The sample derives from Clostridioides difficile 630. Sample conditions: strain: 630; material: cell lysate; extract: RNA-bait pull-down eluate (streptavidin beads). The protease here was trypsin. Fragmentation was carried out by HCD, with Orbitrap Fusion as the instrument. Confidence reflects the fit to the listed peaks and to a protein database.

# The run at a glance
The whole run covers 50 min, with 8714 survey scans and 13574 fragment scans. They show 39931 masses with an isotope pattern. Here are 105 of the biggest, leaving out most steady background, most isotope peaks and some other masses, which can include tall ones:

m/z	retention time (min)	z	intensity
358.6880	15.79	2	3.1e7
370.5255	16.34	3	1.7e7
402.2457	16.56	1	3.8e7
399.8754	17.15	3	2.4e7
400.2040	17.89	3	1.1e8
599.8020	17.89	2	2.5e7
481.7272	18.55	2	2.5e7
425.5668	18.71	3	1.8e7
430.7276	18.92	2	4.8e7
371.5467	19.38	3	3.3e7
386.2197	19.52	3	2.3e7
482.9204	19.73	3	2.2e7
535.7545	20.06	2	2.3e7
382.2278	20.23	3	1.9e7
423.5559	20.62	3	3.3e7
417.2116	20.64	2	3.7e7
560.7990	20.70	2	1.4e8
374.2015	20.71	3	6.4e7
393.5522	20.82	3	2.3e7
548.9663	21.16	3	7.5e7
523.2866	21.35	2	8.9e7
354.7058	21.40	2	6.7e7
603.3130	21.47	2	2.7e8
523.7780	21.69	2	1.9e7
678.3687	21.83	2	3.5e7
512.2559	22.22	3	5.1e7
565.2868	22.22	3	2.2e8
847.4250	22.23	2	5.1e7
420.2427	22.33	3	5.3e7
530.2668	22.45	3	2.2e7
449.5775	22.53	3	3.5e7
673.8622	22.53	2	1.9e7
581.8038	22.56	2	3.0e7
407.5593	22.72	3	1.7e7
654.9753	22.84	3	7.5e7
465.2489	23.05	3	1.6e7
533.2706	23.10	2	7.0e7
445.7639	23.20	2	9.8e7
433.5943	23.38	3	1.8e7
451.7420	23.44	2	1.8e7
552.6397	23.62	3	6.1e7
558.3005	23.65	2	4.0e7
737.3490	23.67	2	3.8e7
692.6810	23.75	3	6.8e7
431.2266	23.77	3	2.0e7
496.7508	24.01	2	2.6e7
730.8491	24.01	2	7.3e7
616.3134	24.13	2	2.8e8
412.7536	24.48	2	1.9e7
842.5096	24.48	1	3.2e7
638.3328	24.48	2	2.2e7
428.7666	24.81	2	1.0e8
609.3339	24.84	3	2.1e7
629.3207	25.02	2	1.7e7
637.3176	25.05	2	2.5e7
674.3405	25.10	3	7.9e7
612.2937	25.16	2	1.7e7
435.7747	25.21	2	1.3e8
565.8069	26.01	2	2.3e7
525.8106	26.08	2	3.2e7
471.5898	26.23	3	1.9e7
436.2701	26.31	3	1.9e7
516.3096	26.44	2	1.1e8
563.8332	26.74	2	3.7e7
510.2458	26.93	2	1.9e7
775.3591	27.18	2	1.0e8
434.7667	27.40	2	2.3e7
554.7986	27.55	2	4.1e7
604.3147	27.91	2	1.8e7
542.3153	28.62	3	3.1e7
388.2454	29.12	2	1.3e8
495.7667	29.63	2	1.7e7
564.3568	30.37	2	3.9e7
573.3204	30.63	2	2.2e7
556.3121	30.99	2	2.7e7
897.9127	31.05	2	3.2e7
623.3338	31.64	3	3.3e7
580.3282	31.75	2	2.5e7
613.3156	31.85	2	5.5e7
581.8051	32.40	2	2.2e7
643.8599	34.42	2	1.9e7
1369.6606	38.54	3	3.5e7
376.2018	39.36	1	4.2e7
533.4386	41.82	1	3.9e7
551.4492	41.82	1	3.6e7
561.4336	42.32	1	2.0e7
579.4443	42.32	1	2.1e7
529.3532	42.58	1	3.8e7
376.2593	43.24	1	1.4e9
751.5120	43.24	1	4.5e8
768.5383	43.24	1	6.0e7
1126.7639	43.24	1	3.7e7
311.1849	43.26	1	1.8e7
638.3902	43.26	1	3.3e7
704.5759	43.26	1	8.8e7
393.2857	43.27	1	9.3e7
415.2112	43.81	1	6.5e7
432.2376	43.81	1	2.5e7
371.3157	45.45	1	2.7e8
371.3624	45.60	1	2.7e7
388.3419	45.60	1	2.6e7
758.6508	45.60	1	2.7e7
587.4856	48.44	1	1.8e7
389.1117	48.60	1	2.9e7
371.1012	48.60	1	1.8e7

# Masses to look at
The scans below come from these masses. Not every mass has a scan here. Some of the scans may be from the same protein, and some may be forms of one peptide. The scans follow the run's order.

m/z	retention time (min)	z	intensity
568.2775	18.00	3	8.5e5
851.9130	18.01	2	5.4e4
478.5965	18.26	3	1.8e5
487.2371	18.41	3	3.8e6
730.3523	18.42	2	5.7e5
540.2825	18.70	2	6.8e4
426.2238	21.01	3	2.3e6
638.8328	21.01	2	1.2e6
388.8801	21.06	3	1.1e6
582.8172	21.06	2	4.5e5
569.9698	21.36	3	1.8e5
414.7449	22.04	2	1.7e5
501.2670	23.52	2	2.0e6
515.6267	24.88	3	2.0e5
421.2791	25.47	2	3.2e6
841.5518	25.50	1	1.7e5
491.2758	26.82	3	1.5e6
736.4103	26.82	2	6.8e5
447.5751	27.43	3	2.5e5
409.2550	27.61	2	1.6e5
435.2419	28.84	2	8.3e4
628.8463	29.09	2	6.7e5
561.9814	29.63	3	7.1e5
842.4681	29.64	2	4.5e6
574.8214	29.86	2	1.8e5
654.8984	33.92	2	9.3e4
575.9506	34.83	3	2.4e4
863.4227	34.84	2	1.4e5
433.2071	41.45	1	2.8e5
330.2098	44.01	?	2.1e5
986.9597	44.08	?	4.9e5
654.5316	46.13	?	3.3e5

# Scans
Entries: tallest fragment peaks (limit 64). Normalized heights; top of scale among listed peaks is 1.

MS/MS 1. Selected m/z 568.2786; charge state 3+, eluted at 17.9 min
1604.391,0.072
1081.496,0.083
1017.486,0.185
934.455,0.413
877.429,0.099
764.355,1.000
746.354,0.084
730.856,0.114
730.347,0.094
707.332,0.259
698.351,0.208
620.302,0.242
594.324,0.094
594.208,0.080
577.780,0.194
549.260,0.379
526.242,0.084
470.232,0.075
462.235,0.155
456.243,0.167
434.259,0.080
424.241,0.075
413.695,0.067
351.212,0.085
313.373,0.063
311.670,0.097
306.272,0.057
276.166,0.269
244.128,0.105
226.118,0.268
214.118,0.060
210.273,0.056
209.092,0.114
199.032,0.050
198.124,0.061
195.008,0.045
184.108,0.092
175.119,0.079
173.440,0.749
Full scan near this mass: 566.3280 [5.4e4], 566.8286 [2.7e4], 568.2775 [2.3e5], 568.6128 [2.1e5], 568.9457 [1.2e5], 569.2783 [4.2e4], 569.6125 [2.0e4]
Explained peaks:
175.119 y1
226.118 b2-H2O
244.128 b2
276.166 y2
311.670 b6^2
413.695 b8^2
462.235 y4
470.232 b9^2
549.260 y5
577.780 b12^2
620.302 y6
698.351 y15-CH4SO^2
707.332 y7
730.347 y15^2
746.354 y8-H2O
764.355 y8
877.429 y9
934.455 y10
1017.486 y11-CH4SO
1081.496 y11
Candidate sequences:
#1 DKGLAHM(+15.99)GIGSASGETR, probability 99%

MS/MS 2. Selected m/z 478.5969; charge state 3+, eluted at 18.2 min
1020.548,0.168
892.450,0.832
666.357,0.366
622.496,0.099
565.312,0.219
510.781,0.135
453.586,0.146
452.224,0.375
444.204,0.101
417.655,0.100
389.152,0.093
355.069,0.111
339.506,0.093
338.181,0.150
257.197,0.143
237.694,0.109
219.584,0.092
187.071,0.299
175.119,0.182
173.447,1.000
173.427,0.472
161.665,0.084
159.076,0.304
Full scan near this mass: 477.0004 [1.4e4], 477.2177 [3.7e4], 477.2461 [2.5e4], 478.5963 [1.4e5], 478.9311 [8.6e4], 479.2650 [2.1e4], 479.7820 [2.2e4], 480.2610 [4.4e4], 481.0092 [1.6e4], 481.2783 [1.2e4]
Explained peaks:
159.076 a2
175.119 y1
187.071 b2
257.197 int. KK
338.181 y2
452.224 y3
510.781 y8^2
565.312 y4
666.357 y5
892.450 y7
1020.548 y8
Candidate sequences:
#1 GEVKKPETINYR, probability 99%

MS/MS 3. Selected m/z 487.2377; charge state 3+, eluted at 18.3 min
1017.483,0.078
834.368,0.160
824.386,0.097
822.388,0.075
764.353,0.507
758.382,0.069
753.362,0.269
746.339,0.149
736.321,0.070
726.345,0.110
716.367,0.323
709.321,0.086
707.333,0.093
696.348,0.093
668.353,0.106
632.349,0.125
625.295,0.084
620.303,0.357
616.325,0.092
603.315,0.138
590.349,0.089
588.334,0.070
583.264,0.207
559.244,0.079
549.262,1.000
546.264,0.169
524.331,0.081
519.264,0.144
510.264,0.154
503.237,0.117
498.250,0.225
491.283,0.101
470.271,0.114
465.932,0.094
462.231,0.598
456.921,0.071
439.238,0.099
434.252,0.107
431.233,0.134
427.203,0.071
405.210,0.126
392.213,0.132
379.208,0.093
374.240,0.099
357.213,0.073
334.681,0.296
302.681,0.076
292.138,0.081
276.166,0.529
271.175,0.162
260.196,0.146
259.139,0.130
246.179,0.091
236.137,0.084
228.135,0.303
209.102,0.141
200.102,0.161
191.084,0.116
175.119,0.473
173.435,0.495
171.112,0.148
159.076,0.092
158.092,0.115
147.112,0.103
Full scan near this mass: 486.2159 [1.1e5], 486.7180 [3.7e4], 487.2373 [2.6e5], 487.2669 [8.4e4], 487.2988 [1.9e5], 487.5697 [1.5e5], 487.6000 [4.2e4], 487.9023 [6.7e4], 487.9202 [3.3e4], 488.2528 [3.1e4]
Relative to scan 1, this peptide measures about 243.12 Da lighter. The peaks in common include scan 1's y1, y2, y4, y5, y6, y7 and y8. Shifted by that mass, divided by the ion's charge: that scan's b8^2 to 292.138 (b6^2 here).
Explained peaks:
158.092 y1-NH3
159.076 int. SA
171.112 b2
175.119 y1
209.102 int. AH
228.135 int. GIG
259.139 y2-NH3
276.166 y2
292.138 b6^2
379.208 b4
405.210 y3
462.231 y4
519.264 b6-CH4SO
549.262 y5
583.264 b6
620.303 y6
632.349 b7-CH4SO
668.353 a7
696.348 b7
707.333 y7
746.339 y8-H2O
753.362 b8
764.353 y8
822.388 b9-H2O
Candidate sequences:
#1 GLAHM(+15.99)GIGSASGETR, probability 99%

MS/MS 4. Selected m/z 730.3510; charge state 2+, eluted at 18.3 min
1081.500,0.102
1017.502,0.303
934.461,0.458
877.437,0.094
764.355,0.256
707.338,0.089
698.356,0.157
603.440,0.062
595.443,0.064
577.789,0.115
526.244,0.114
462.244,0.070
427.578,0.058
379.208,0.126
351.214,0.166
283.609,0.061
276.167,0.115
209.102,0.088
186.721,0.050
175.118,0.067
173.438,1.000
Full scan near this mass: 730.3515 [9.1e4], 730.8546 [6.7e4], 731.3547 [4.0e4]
The same neutral mass as scan 3, in a different charge state and at about the same time. The peaks in common include that scan's b4, y1, y2, y7 and y8.
Explained peaks:
175.118 y1
276.167 y2
351.214 a4
379.208 b4
462.244 b5-CH4SO
526.244 b5
698.356 parent-CH4SO^2
707.338 y7
764.355 y8
877.437 y9
934.461 y10
1017.502 y11-CH4SO
1081.500 y11
Candidate sequences:
#1 GLAHM(+15.99)GIGSASGETR, probability 99%

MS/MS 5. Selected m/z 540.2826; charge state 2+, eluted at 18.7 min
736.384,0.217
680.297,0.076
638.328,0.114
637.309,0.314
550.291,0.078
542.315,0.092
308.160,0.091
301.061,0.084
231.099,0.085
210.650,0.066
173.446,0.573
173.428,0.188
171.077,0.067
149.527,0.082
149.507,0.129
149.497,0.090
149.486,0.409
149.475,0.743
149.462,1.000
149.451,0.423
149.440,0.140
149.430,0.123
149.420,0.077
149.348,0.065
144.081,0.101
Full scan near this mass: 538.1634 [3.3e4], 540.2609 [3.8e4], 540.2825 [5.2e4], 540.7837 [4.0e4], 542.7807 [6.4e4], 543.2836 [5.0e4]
Explained peaks:
231.099 b2
550.291 y5
637.309 y6
736.384 y7
Candidate sequences:
#1 ETIVSTNTSK, probability 85%

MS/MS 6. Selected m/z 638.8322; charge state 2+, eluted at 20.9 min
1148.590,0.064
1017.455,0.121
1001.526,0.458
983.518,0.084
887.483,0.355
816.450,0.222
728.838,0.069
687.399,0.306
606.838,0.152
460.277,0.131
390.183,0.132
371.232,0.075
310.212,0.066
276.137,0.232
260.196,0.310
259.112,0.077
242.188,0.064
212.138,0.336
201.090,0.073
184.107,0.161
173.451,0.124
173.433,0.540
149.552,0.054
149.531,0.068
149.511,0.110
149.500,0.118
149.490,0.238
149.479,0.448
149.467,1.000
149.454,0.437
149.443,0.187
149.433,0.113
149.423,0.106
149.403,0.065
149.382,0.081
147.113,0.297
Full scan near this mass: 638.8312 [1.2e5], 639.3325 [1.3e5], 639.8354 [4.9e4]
Explained peaks:
147.113 y1
212.138 b2-CH4SO
242.188 y2-H2O
259.112 b2-NH3
260.196 y2
276.137 b2
371.232 y3-H2O
390.183 b3
460.277 y4
687.399 y7
816.450 y8
887.483 y9
983.518 y10-H2O
1001.526 y10
1017.455 b10
Candidate sequences:
#1 M(+15.99)KNAEGGIAELK, probability 99%

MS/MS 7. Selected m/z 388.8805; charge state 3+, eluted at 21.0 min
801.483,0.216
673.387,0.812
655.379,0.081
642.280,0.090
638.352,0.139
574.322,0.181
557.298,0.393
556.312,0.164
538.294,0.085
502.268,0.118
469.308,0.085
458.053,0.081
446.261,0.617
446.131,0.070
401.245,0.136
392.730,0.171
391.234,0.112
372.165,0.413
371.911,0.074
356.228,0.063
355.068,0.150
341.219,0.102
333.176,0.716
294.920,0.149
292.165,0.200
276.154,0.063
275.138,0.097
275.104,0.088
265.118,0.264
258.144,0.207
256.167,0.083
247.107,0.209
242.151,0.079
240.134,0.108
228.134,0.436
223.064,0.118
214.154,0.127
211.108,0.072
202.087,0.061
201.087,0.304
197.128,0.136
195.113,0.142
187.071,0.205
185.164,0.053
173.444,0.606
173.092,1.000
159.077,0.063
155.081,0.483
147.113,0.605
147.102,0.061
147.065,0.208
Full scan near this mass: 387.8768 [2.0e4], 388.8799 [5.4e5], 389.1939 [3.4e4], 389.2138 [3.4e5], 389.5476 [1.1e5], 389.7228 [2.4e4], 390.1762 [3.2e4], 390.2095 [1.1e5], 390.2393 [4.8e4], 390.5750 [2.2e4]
Explained peaks:
147.113 y1
159.077 int. GE-CO
173.092 a2
187.071 int. GE
201.087 b2
214.154 int. QI-CO
228.134 int. VQ
242.151 int. QI
258.144 y2-H2O
276.154 y2
292.165 int. YK
333.176 y3
341.219 int. VQI
356.228 int. KVQ
391.234 int. YKV
392.730 y7-NH3^2
401.245 y7^2
446.261 y4
538.294 y9-H2O^2
556.312 y5-H2O
557.298 y5-NH3
574.322 y5
655.379 y6-H2O
673.387 y6
801.483 y7
Candidate sequences:
#1 AEYKVQIGEK, probability 99%

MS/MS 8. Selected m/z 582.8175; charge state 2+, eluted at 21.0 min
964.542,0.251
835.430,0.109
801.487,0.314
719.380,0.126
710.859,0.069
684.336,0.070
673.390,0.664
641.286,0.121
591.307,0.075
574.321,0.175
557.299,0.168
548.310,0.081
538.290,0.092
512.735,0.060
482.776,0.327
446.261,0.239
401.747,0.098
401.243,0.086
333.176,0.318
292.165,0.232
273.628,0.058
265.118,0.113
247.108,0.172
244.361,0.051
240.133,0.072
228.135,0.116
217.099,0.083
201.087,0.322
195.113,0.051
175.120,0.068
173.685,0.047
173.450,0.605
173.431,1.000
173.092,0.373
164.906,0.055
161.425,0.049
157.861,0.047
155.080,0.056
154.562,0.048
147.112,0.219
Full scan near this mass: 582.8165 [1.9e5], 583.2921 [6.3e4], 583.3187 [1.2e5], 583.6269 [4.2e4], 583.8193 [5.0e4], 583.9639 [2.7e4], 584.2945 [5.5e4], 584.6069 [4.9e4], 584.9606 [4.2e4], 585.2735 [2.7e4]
The same neutral mass as scan 7, in a different charge state and at about the same time. Shared peaks include scan 7's b2, y1, y3, y4, y5, y6, y7 and y7^2.
Explained peaks:
147.112 y1
173.092 a2
201.087 b2
228.135 int. VQ
292.165 int. YK
333.176 y3
401.243 y7^2
446.261 y4
482.776 y8^2
538.290 y9-H2O^2
557.299 y5-NH3
574.321 y5
591.307 b5
673.390 y6
719.380 b6
801.487 y7
964.542 y8
Candidate sequences:
#1 AEYKVQIGEK, probability 99%

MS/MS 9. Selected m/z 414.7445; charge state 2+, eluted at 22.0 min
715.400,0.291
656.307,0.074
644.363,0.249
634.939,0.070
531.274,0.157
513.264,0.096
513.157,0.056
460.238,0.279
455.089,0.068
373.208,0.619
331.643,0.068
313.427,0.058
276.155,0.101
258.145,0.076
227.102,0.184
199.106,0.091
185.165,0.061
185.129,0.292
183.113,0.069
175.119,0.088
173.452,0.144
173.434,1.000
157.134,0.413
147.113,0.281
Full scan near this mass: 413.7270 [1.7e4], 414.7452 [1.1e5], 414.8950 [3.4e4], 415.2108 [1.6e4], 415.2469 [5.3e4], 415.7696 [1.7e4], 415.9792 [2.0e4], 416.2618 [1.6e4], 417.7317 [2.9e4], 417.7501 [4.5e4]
Explained peaks:
147.113 y1
157.134 a2
185.129 b2
199.106 int. PE-CO
227.102 int. PE
258.145 y2-H2O
276.155 y2
373.208 y3
460.238 y4
513.264 y5-H2O
531.274 y5
644.363 y6
715.400 y7
Candidate sequences:
#1 IALASPEK, probability 99%

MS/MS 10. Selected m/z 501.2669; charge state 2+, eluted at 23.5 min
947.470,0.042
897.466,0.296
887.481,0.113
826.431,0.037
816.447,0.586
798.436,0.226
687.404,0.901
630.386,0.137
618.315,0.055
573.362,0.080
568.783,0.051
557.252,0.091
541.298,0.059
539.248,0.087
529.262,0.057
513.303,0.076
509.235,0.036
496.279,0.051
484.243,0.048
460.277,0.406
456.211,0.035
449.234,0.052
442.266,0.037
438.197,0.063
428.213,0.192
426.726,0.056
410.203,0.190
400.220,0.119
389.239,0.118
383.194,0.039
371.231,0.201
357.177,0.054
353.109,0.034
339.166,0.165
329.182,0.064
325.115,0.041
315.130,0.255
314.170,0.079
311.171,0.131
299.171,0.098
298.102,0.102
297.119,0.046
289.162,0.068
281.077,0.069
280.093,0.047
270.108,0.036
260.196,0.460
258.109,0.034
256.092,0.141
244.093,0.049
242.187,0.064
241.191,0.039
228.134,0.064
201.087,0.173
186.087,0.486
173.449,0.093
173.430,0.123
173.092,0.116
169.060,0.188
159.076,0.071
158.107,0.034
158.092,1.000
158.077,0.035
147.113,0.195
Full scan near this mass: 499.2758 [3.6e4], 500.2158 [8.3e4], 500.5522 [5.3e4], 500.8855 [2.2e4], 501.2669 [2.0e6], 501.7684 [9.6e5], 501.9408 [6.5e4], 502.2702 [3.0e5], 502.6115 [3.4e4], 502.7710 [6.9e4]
Against scan 6, this peptide measures about 275.13 Da lighter. Shared peaks include that scan's y1, y2, y4, y7, y8 and y9.
Explained peaks:
147.113 y1
158.092 a2
169.060 b2-NH3
173.092 int. AE-CO
186.087 b2
201.087 int. AE
228.134 int. GGI
242.187 y2-H2O
244.093 int. EGG
258.109 int. AEG
260.196 y2
297.119 b3-H2O
298.102 b3-NH3
299.171 int. GGIA
314.170 int. IAE
315.130 b3
357.177 int. EGGI
371.231 y3-H2O
389.239 y3
442.266 y4-H2O
460.277 y4
573.362 y5
630.386 y6
687.404 y7
798.436 y8-H2O
816.447 y8
887.481 y9
Candidate sequences:
#1 NAEGGIAELK, probability 99%

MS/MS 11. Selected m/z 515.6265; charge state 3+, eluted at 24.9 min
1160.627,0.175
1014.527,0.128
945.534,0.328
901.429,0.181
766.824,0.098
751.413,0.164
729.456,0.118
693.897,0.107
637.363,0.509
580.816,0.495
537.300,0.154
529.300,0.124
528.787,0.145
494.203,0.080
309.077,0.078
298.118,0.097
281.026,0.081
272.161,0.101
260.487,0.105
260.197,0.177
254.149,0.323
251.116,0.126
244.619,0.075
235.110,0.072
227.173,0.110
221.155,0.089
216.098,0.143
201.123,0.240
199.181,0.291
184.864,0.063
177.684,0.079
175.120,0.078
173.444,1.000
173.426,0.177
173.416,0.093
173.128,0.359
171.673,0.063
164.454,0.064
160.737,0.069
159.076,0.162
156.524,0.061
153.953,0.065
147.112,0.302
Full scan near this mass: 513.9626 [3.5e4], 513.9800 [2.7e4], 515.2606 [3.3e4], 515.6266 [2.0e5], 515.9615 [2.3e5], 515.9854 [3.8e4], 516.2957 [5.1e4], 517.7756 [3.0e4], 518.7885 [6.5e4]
Explained peaks:
147.112 y1
159.076 b2
173.128 int. SL-CO
199.181 int. LL-CO
201.123 int. SL
216.098 int. SQ
227.173 int. LL
254.149 b3-H2O
260.197 y2
272.161 b3
528.787 y9-NH3^2
537.300 y9^2
580.816 y10^2
637.363 y11^2
693.897 y12^2
729.456 y6
945.534 y8
1160.627 y10
Candidate sequences:
#1 ASLLSQSEKNNLIK, probability 99%

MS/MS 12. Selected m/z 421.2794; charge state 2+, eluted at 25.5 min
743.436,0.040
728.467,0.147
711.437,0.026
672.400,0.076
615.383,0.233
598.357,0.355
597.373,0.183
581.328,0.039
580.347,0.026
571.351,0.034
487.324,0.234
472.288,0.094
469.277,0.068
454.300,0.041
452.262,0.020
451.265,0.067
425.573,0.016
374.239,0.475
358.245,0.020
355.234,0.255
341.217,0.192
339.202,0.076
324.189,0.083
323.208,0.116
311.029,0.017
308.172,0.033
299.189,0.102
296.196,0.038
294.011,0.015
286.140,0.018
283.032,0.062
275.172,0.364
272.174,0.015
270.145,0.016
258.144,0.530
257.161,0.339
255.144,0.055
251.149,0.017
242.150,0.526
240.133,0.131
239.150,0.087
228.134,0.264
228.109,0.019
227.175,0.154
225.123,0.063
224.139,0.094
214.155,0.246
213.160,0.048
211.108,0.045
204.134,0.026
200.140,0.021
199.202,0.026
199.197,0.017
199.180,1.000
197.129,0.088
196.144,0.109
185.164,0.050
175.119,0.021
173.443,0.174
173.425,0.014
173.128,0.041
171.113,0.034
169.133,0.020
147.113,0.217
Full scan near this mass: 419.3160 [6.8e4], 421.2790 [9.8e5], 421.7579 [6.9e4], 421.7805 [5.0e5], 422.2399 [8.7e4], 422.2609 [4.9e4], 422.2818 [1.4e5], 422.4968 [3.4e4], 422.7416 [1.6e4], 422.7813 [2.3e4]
Explained peaks:
147.113 y1
185.164 int. IV-CO
199.180 a2
200.140 int. VQ-CO
213.160 int. IV
214.155 int. LQ-CO
227.175 b2
228.134 int. VQ
242.150 int. LQ
257.161 y2-H2O
258.144 y2-NH3
275.172 y2
341.217 int. QIV
355.234 b3
374.239 y3
454.300 int. LQIV
469.277 int. QIVQ
487.324 y4
598.357 y5-NH3
615.383 y5
711.437 y6-NH3
728.467 y6
Candidate sequences:
#1 LLQIVQK, probability 99%

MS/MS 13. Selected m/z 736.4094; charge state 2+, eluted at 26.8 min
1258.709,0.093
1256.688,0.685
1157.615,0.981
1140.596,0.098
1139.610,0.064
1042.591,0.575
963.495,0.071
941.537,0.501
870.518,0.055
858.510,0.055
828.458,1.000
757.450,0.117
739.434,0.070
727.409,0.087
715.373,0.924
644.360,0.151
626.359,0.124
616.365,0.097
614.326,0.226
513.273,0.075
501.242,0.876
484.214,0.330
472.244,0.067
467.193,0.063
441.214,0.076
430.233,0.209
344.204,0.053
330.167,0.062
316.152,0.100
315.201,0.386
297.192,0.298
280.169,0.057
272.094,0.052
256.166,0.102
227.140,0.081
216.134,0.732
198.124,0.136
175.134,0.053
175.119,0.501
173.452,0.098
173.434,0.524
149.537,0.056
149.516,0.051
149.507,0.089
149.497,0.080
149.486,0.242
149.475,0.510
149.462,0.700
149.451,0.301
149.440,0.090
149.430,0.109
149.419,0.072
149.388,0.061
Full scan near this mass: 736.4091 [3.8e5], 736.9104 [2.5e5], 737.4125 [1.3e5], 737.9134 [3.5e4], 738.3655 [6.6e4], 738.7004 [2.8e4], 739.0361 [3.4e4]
Explained peaks:
175.119 y1
198.124 b2-H2O
216.134 b2
297.192 b3-H2O
315.201 b3
316.152 int. VDT
330.167 int. DTL
430.233 b4
484.214 y4-NH3
501.242 y4
513.273 b5-H2O
614.326 y5
616.365 a6
626.359 b6-H2O
644.360 b6
715.373 y6
727.409 parent-H2O^2
739.434 b7-H2O
757.450 b7
828.458 y7
941.537 y8
1042.591 y9
1139.610 y10-H2O
1140.596 y10-NH3
1157.615 y10
1256.688 y11
Candidate sequences:
#1 SKVDTLITIPNDR, probability 99%

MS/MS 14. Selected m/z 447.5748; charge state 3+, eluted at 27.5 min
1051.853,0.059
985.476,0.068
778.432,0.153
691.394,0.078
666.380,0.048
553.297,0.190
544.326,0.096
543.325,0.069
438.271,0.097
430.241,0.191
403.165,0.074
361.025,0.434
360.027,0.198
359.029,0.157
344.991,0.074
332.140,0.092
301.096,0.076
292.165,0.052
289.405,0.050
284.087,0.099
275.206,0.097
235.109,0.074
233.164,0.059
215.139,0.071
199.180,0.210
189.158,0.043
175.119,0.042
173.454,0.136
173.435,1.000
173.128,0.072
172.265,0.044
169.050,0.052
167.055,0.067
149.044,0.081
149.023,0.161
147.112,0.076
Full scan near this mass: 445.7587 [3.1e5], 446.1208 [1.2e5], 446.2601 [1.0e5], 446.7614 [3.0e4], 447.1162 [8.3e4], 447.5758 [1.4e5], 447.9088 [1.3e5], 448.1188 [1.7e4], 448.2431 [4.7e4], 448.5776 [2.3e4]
Explained peaks:
147.112 y1
199.180 a2
275.206 y2
438.271 y3
553.297 y4
666.380 y5
Candidate sequences:
#1 LLEGDFIDYKK, probability 99%

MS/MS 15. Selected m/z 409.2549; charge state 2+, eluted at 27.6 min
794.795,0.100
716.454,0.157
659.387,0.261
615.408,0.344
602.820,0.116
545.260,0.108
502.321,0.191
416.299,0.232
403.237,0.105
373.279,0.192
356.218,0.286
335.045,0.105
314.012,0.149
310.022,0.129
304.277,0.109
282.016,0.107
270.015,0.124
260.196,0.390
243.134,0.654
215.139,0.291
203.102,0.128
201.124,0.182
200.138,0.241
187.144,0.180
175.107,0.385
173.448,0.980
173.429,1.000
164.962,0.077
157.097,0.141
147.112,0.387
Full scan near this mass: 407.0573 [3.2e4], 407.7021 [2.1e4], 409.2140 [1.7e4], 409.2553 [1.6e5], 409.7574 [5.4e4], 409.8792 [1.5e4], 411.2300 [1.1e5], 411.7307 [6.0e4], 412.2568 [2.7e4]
Explained peaks:
147.112 y1
175.107 a2
203.102 b2
260.196 y2
356.218 int. IEL
373.279 y3
502.321 y4
615.408 y5
716.454 y6
Candidate sequences:
#1 TTIELLK, probability 99%

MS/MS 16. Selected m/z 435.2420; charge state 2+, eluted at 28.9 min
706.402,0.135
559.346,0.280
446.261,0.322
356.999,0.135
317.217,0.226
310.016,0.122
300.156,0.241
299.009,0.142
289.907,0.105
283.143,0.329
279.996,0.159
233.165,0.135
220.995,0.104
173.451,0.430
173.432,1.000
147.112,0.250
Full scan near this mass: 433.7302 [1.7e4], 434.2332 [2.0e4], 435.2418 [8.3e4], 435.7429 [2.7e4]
Explained peaks:
147.112 y1
283.143 a2
300.156 int. IEG
317.217 y3
446.261 y4
559.346 y5
706.402 y6
Candidate sequences:
#1 YFIEGLK, probability 99%

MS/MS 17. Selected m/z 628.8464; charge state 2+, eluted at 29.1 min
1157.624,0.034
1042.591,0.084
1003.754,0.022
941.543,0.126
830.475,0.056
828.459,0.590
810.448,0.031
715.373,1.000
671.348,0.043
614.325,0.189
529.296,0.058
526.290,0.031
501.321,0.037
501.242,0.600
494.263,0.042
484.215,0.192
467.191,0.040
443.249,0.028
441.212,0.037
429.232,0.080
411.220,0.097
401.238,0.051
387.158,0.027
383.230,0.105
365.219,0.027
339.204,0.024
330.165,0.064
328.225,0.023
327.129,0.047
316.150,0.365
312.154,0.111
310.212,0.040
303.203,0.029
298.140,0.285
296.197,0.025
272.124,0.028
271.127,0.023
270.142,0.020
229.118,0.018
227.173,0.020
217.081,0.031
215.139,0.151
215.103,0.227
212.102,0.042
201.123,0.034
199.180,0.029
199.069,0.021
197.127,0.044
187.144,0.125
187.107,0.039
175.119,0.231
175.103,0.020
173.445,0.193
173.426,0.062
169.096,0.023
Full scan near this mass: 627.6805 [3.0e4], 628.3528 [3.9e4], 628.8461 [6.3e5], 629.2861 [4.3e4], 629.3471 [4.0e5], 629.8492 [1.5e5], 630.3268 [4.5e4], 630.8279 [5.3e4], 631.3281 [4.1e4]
Relative to scan 13, this peptide measures about 215.13 Da lighter. Recurring here: scan 13's y1, y4, y5, y6, y7, y8, y9 and y10. Moved by the same mass: scan 13's b4 to 215.103 (b2 here), b6 to 429.232 (b4 here).
Explained peaks:
175.119 y1
187.107 a2
187.144 int. TL-CO
197.127 int. TL-H2O
212.102 int. PN
215.103 b2
215.139 int. TL
217.081 int. DT
298.140 b3-H2O
310.212 int. TLI-H2O
312.154 int. DTL-H2O
316.150 b3
327.129 int. PND
328.225 int. TLI
330.165 int. DTL
387.158 y3-NH3
401.238 a4
411.220 b4-H2O
429.232 b4
443.249 int. DTLI
484.215 y4-NH3
501.242 y4
614.325 y5
715.373 y6
810.448 y7-H2O
828.459 y7
941.543 y8
1042.591 y9
1157.624 y10
Candidate sequences:
#1 VDTLITIPNDR, probability 99%

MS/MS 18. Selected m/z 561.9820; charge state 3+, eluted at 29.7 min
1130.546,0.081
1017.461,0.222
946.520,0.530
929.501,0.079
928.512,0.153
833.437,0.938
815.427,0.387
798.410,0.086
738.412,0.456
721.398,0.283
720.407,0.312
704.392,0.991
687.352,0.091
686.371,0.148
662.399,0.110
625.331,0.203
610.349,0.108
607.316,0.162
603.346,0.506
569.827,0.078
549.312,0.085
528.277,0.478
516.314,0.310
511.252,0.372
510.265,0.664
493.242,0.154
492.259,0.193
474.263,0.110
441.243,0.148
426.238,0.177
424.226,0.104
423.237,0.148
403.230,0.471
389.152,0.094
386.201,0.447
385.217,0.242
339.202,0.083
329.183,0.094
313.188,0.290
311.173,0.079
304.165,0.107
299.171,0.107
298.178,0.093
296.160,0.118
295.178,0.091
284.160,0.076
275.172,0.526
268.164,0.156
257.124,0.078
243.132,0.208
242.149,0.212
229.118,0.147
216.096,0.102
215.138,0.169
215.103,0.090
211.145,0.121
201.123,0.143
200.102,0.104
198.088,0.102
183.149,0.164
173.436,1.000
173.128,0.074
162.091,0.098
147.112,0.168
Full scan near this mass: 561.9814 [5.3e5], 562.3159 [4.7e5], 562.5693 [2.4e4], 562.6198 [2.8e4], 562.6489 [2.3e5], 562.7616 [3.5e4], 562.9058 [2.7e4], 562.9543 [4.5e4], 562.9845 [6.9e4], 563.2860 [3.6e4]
Explained peaks:
147.112 y1
183.149 int. PL-CO
198.088 int. QS-H2O
200.102 b2
201.123 y2-NH3
211.145 int. PL
215.138 int. LE-CO
216.096 int. QS
242.149 int. IQ
243.132 int. LE
257.124 int. QGA
275.172 y3
295.178 b3-H2O
296.160 b3-NH3
298.178 int. SPL
299.171 int. IQG
311.173 int. IQS-H2O
313.188 b3
329.183 int. IQS
385.217 y4-H2O
386.201 y4-NH3
403.230 y4
423.237 b4-H2O
426.238 int. IQSP
441.243 b4
510.265 b5-H2O
511.252 b5-NH3
516.314 y5
528.277 b5
569.827 y11-H2O^2
603.346 y6
607.316 b6-H2O
625.331 b6
686.371 y13^2
704.392 y7
720.407 b7-H2O
738.412 b7
815.427 y8-H2O
833.437 y8
928.512 y9-H2O
929.501 y9-NH3
946.520 y9
Candidate sequences:
#1 QAIQSPLLETSIQGAK, probability 99%

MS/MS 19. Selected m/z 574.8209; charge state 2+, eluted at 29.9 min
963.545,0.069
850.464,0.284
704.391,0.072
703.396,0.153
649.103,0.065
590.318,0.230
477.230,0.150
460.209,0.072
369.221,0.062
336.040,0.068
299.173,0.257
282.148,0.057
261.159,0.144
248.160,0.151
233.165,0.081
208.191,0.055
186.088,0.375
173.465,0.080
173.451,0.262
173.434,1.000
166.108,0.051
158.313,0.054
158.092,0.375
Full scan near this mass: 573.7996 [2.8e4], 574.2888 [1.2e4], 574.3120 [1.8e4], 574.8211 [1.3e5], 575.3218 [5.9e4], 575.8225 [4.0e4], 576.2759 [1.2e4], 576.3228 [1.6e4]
Explained peaks:
158.092 a2
186.088 b2
233.165 int. IF-CO
248.160 y2
261.159 int. IF
282.148 b3-NH3
299.173 b3
460.209 y4-NH3
477.230 y4
590.318 y5
703.396 y6
850.464 y7
963.545 y8
Candidate sequences:
#1 NAIFIINDTK, probability 99%

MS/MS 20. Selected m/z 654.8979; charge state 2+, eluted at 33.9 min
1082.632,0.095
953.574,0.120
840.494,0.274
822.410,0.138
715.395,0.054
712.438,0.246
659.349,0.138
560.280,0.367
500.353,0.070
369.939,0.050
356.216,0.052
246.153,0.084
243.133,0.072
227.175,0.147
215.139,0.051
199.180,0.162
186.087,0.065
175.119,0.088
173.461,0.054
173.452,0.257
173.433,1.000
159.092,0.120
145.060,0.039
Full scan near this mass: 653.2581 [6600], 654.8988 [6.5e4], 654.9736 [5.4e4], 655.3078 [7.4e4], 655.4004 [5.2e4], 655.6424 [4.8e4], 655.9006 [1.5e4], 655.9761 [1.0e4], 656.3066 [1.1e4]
Explained peaks:
175.119 y1
199.180 a2
227.175 b2
356.216 b3
500.353 y4
712.438 y6
840.494 y8
953.574 y9
1082.632 y10
Candidate sequences:
#1 LLELGAPDIIVR, probability 99%

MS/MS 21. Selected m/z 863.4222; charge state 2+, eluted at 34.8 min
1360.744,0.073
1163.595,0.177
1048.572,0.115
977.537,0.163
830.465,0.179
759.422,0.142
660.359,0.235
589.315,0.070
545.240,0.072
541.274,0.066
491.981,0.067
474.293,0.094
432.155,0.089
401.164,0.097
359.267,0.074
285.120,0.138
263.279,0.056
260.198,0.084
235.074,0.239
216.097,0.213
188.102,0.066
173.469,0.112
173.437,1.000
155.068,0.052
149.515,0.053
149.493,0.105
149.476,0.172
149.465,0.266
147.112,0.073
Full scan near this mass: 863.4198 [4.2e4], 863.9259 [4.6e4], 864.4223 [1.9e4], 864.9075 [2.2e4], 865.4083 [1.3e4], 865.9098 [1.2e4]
Explained peaks:
147.112 y1
188.102 a2
216.097 b2
235.074 int. SM(+15.99)
260.198 y2
285.120 b3-H2O
359.267 y3
432.155 b4-H2O
474.293 y4
545.240 b5-H2O
589.315 y5
660.359 y6
759.422 y7
830.465 y8
977.537 y9
1048.572 y10
1163.595 y11
Candidate sequences:
#1 NTSM(+15.99)LDAFAVADDVLK, probability 99%

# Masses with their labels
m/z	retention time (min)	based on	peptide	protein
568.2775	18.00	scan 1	DKGLAHM(+15.99)GIGSASGETR	ftsZ
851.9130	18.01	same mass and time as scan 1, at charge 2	DKGLAHM(+15.99)GIGSASGETR	ftsZ
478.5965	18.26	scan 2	GEVKKPETINYR	rpoC
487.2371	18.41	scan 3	GLAHM(+15.99)GIGSASGETR	ftsZ
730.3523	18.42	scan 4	GLAHM(+15.99)GIGSASGETR	ftsZ
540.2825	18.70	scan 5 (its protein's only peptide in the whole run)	ETIVSTNTSK	acoC (rests on one peptide)
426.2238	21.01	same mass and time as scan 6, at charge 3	M(+15.99)KNAEGGIAELK	ftsZ
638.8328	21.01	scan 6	M(+15.99)KNAEGGIAELK	ftsZ
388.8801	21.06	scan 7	AEYKVQIGEK	ftsZ
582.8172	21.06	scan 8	AEYKVQIGEK	ftsZ
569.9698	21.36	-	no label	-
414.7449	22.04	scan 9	IALASPEK	rpoC
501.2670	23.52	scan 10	NAEGGIAELK	ftsZ
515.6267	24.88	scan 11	ASLLSQSEKNNLIK	dnaN
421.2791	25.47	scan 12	LLQIVQK	ftsZ
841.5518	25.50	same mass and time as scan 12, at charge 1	LLQIVQK	ftsZ
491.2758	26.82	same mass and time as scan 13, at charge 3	SKVDTLITIPNDR	ftsZ
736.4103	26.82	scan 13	SKVDTLITIPNDR	ftsZ
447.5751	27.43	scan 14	LLEGDFIDYKK	dnaN
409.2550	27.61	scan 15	TTIELLK	dnaN
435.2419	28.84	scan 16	YFIEGLK	dnaN
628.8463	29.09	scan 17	VDTLITIPNDR	ftsZ
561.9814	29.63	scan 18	QAIQSPLLETSIQGAK	ftsZ
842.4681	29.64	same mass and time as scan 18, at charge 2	QAIQSPLLETSIQGAK	ftsZ
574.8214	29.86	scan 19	NAIFIINDTK	dnaN
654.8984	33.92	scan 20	LLELGAPDIIVR	rpoC
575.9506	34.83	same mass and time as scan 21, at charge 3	NTSM(+15.99)LDAFAVADDVLK	ftsZ
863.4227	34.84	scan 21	NTSM(+15.99)LDAFAVADDVLK	ftsZ
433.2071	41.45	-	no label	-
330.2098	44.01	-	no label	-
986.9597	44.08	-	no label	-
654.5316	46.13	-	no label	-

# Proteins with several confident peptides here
- Scans 1, 3, 4, 6, 7, 8, 10, 12, 13, 17, 18 and 21: 10 peptides of Cell division protein FtsZ (ftsZ, Q182X9). These scans cover residues 56-65, 145-192, 221-237 and 244-259 of its 386 residues.
- Scans 2, 9 and 20: 3 peptides of DNA-directed RNA polymerase subunit beta' (rpoC, Q18CF3). These scans cover residues 12-19, 26-37 and 271-282 of its 1161 residues.
- Scans 11, 14, 15, 16 and 19: 5 peptides of Beta sliding clamp (dnaN, Q18C88). These scans cover residues 25-31, 220-229, 234-244, 268-281 and 321-327 of its 368 residues.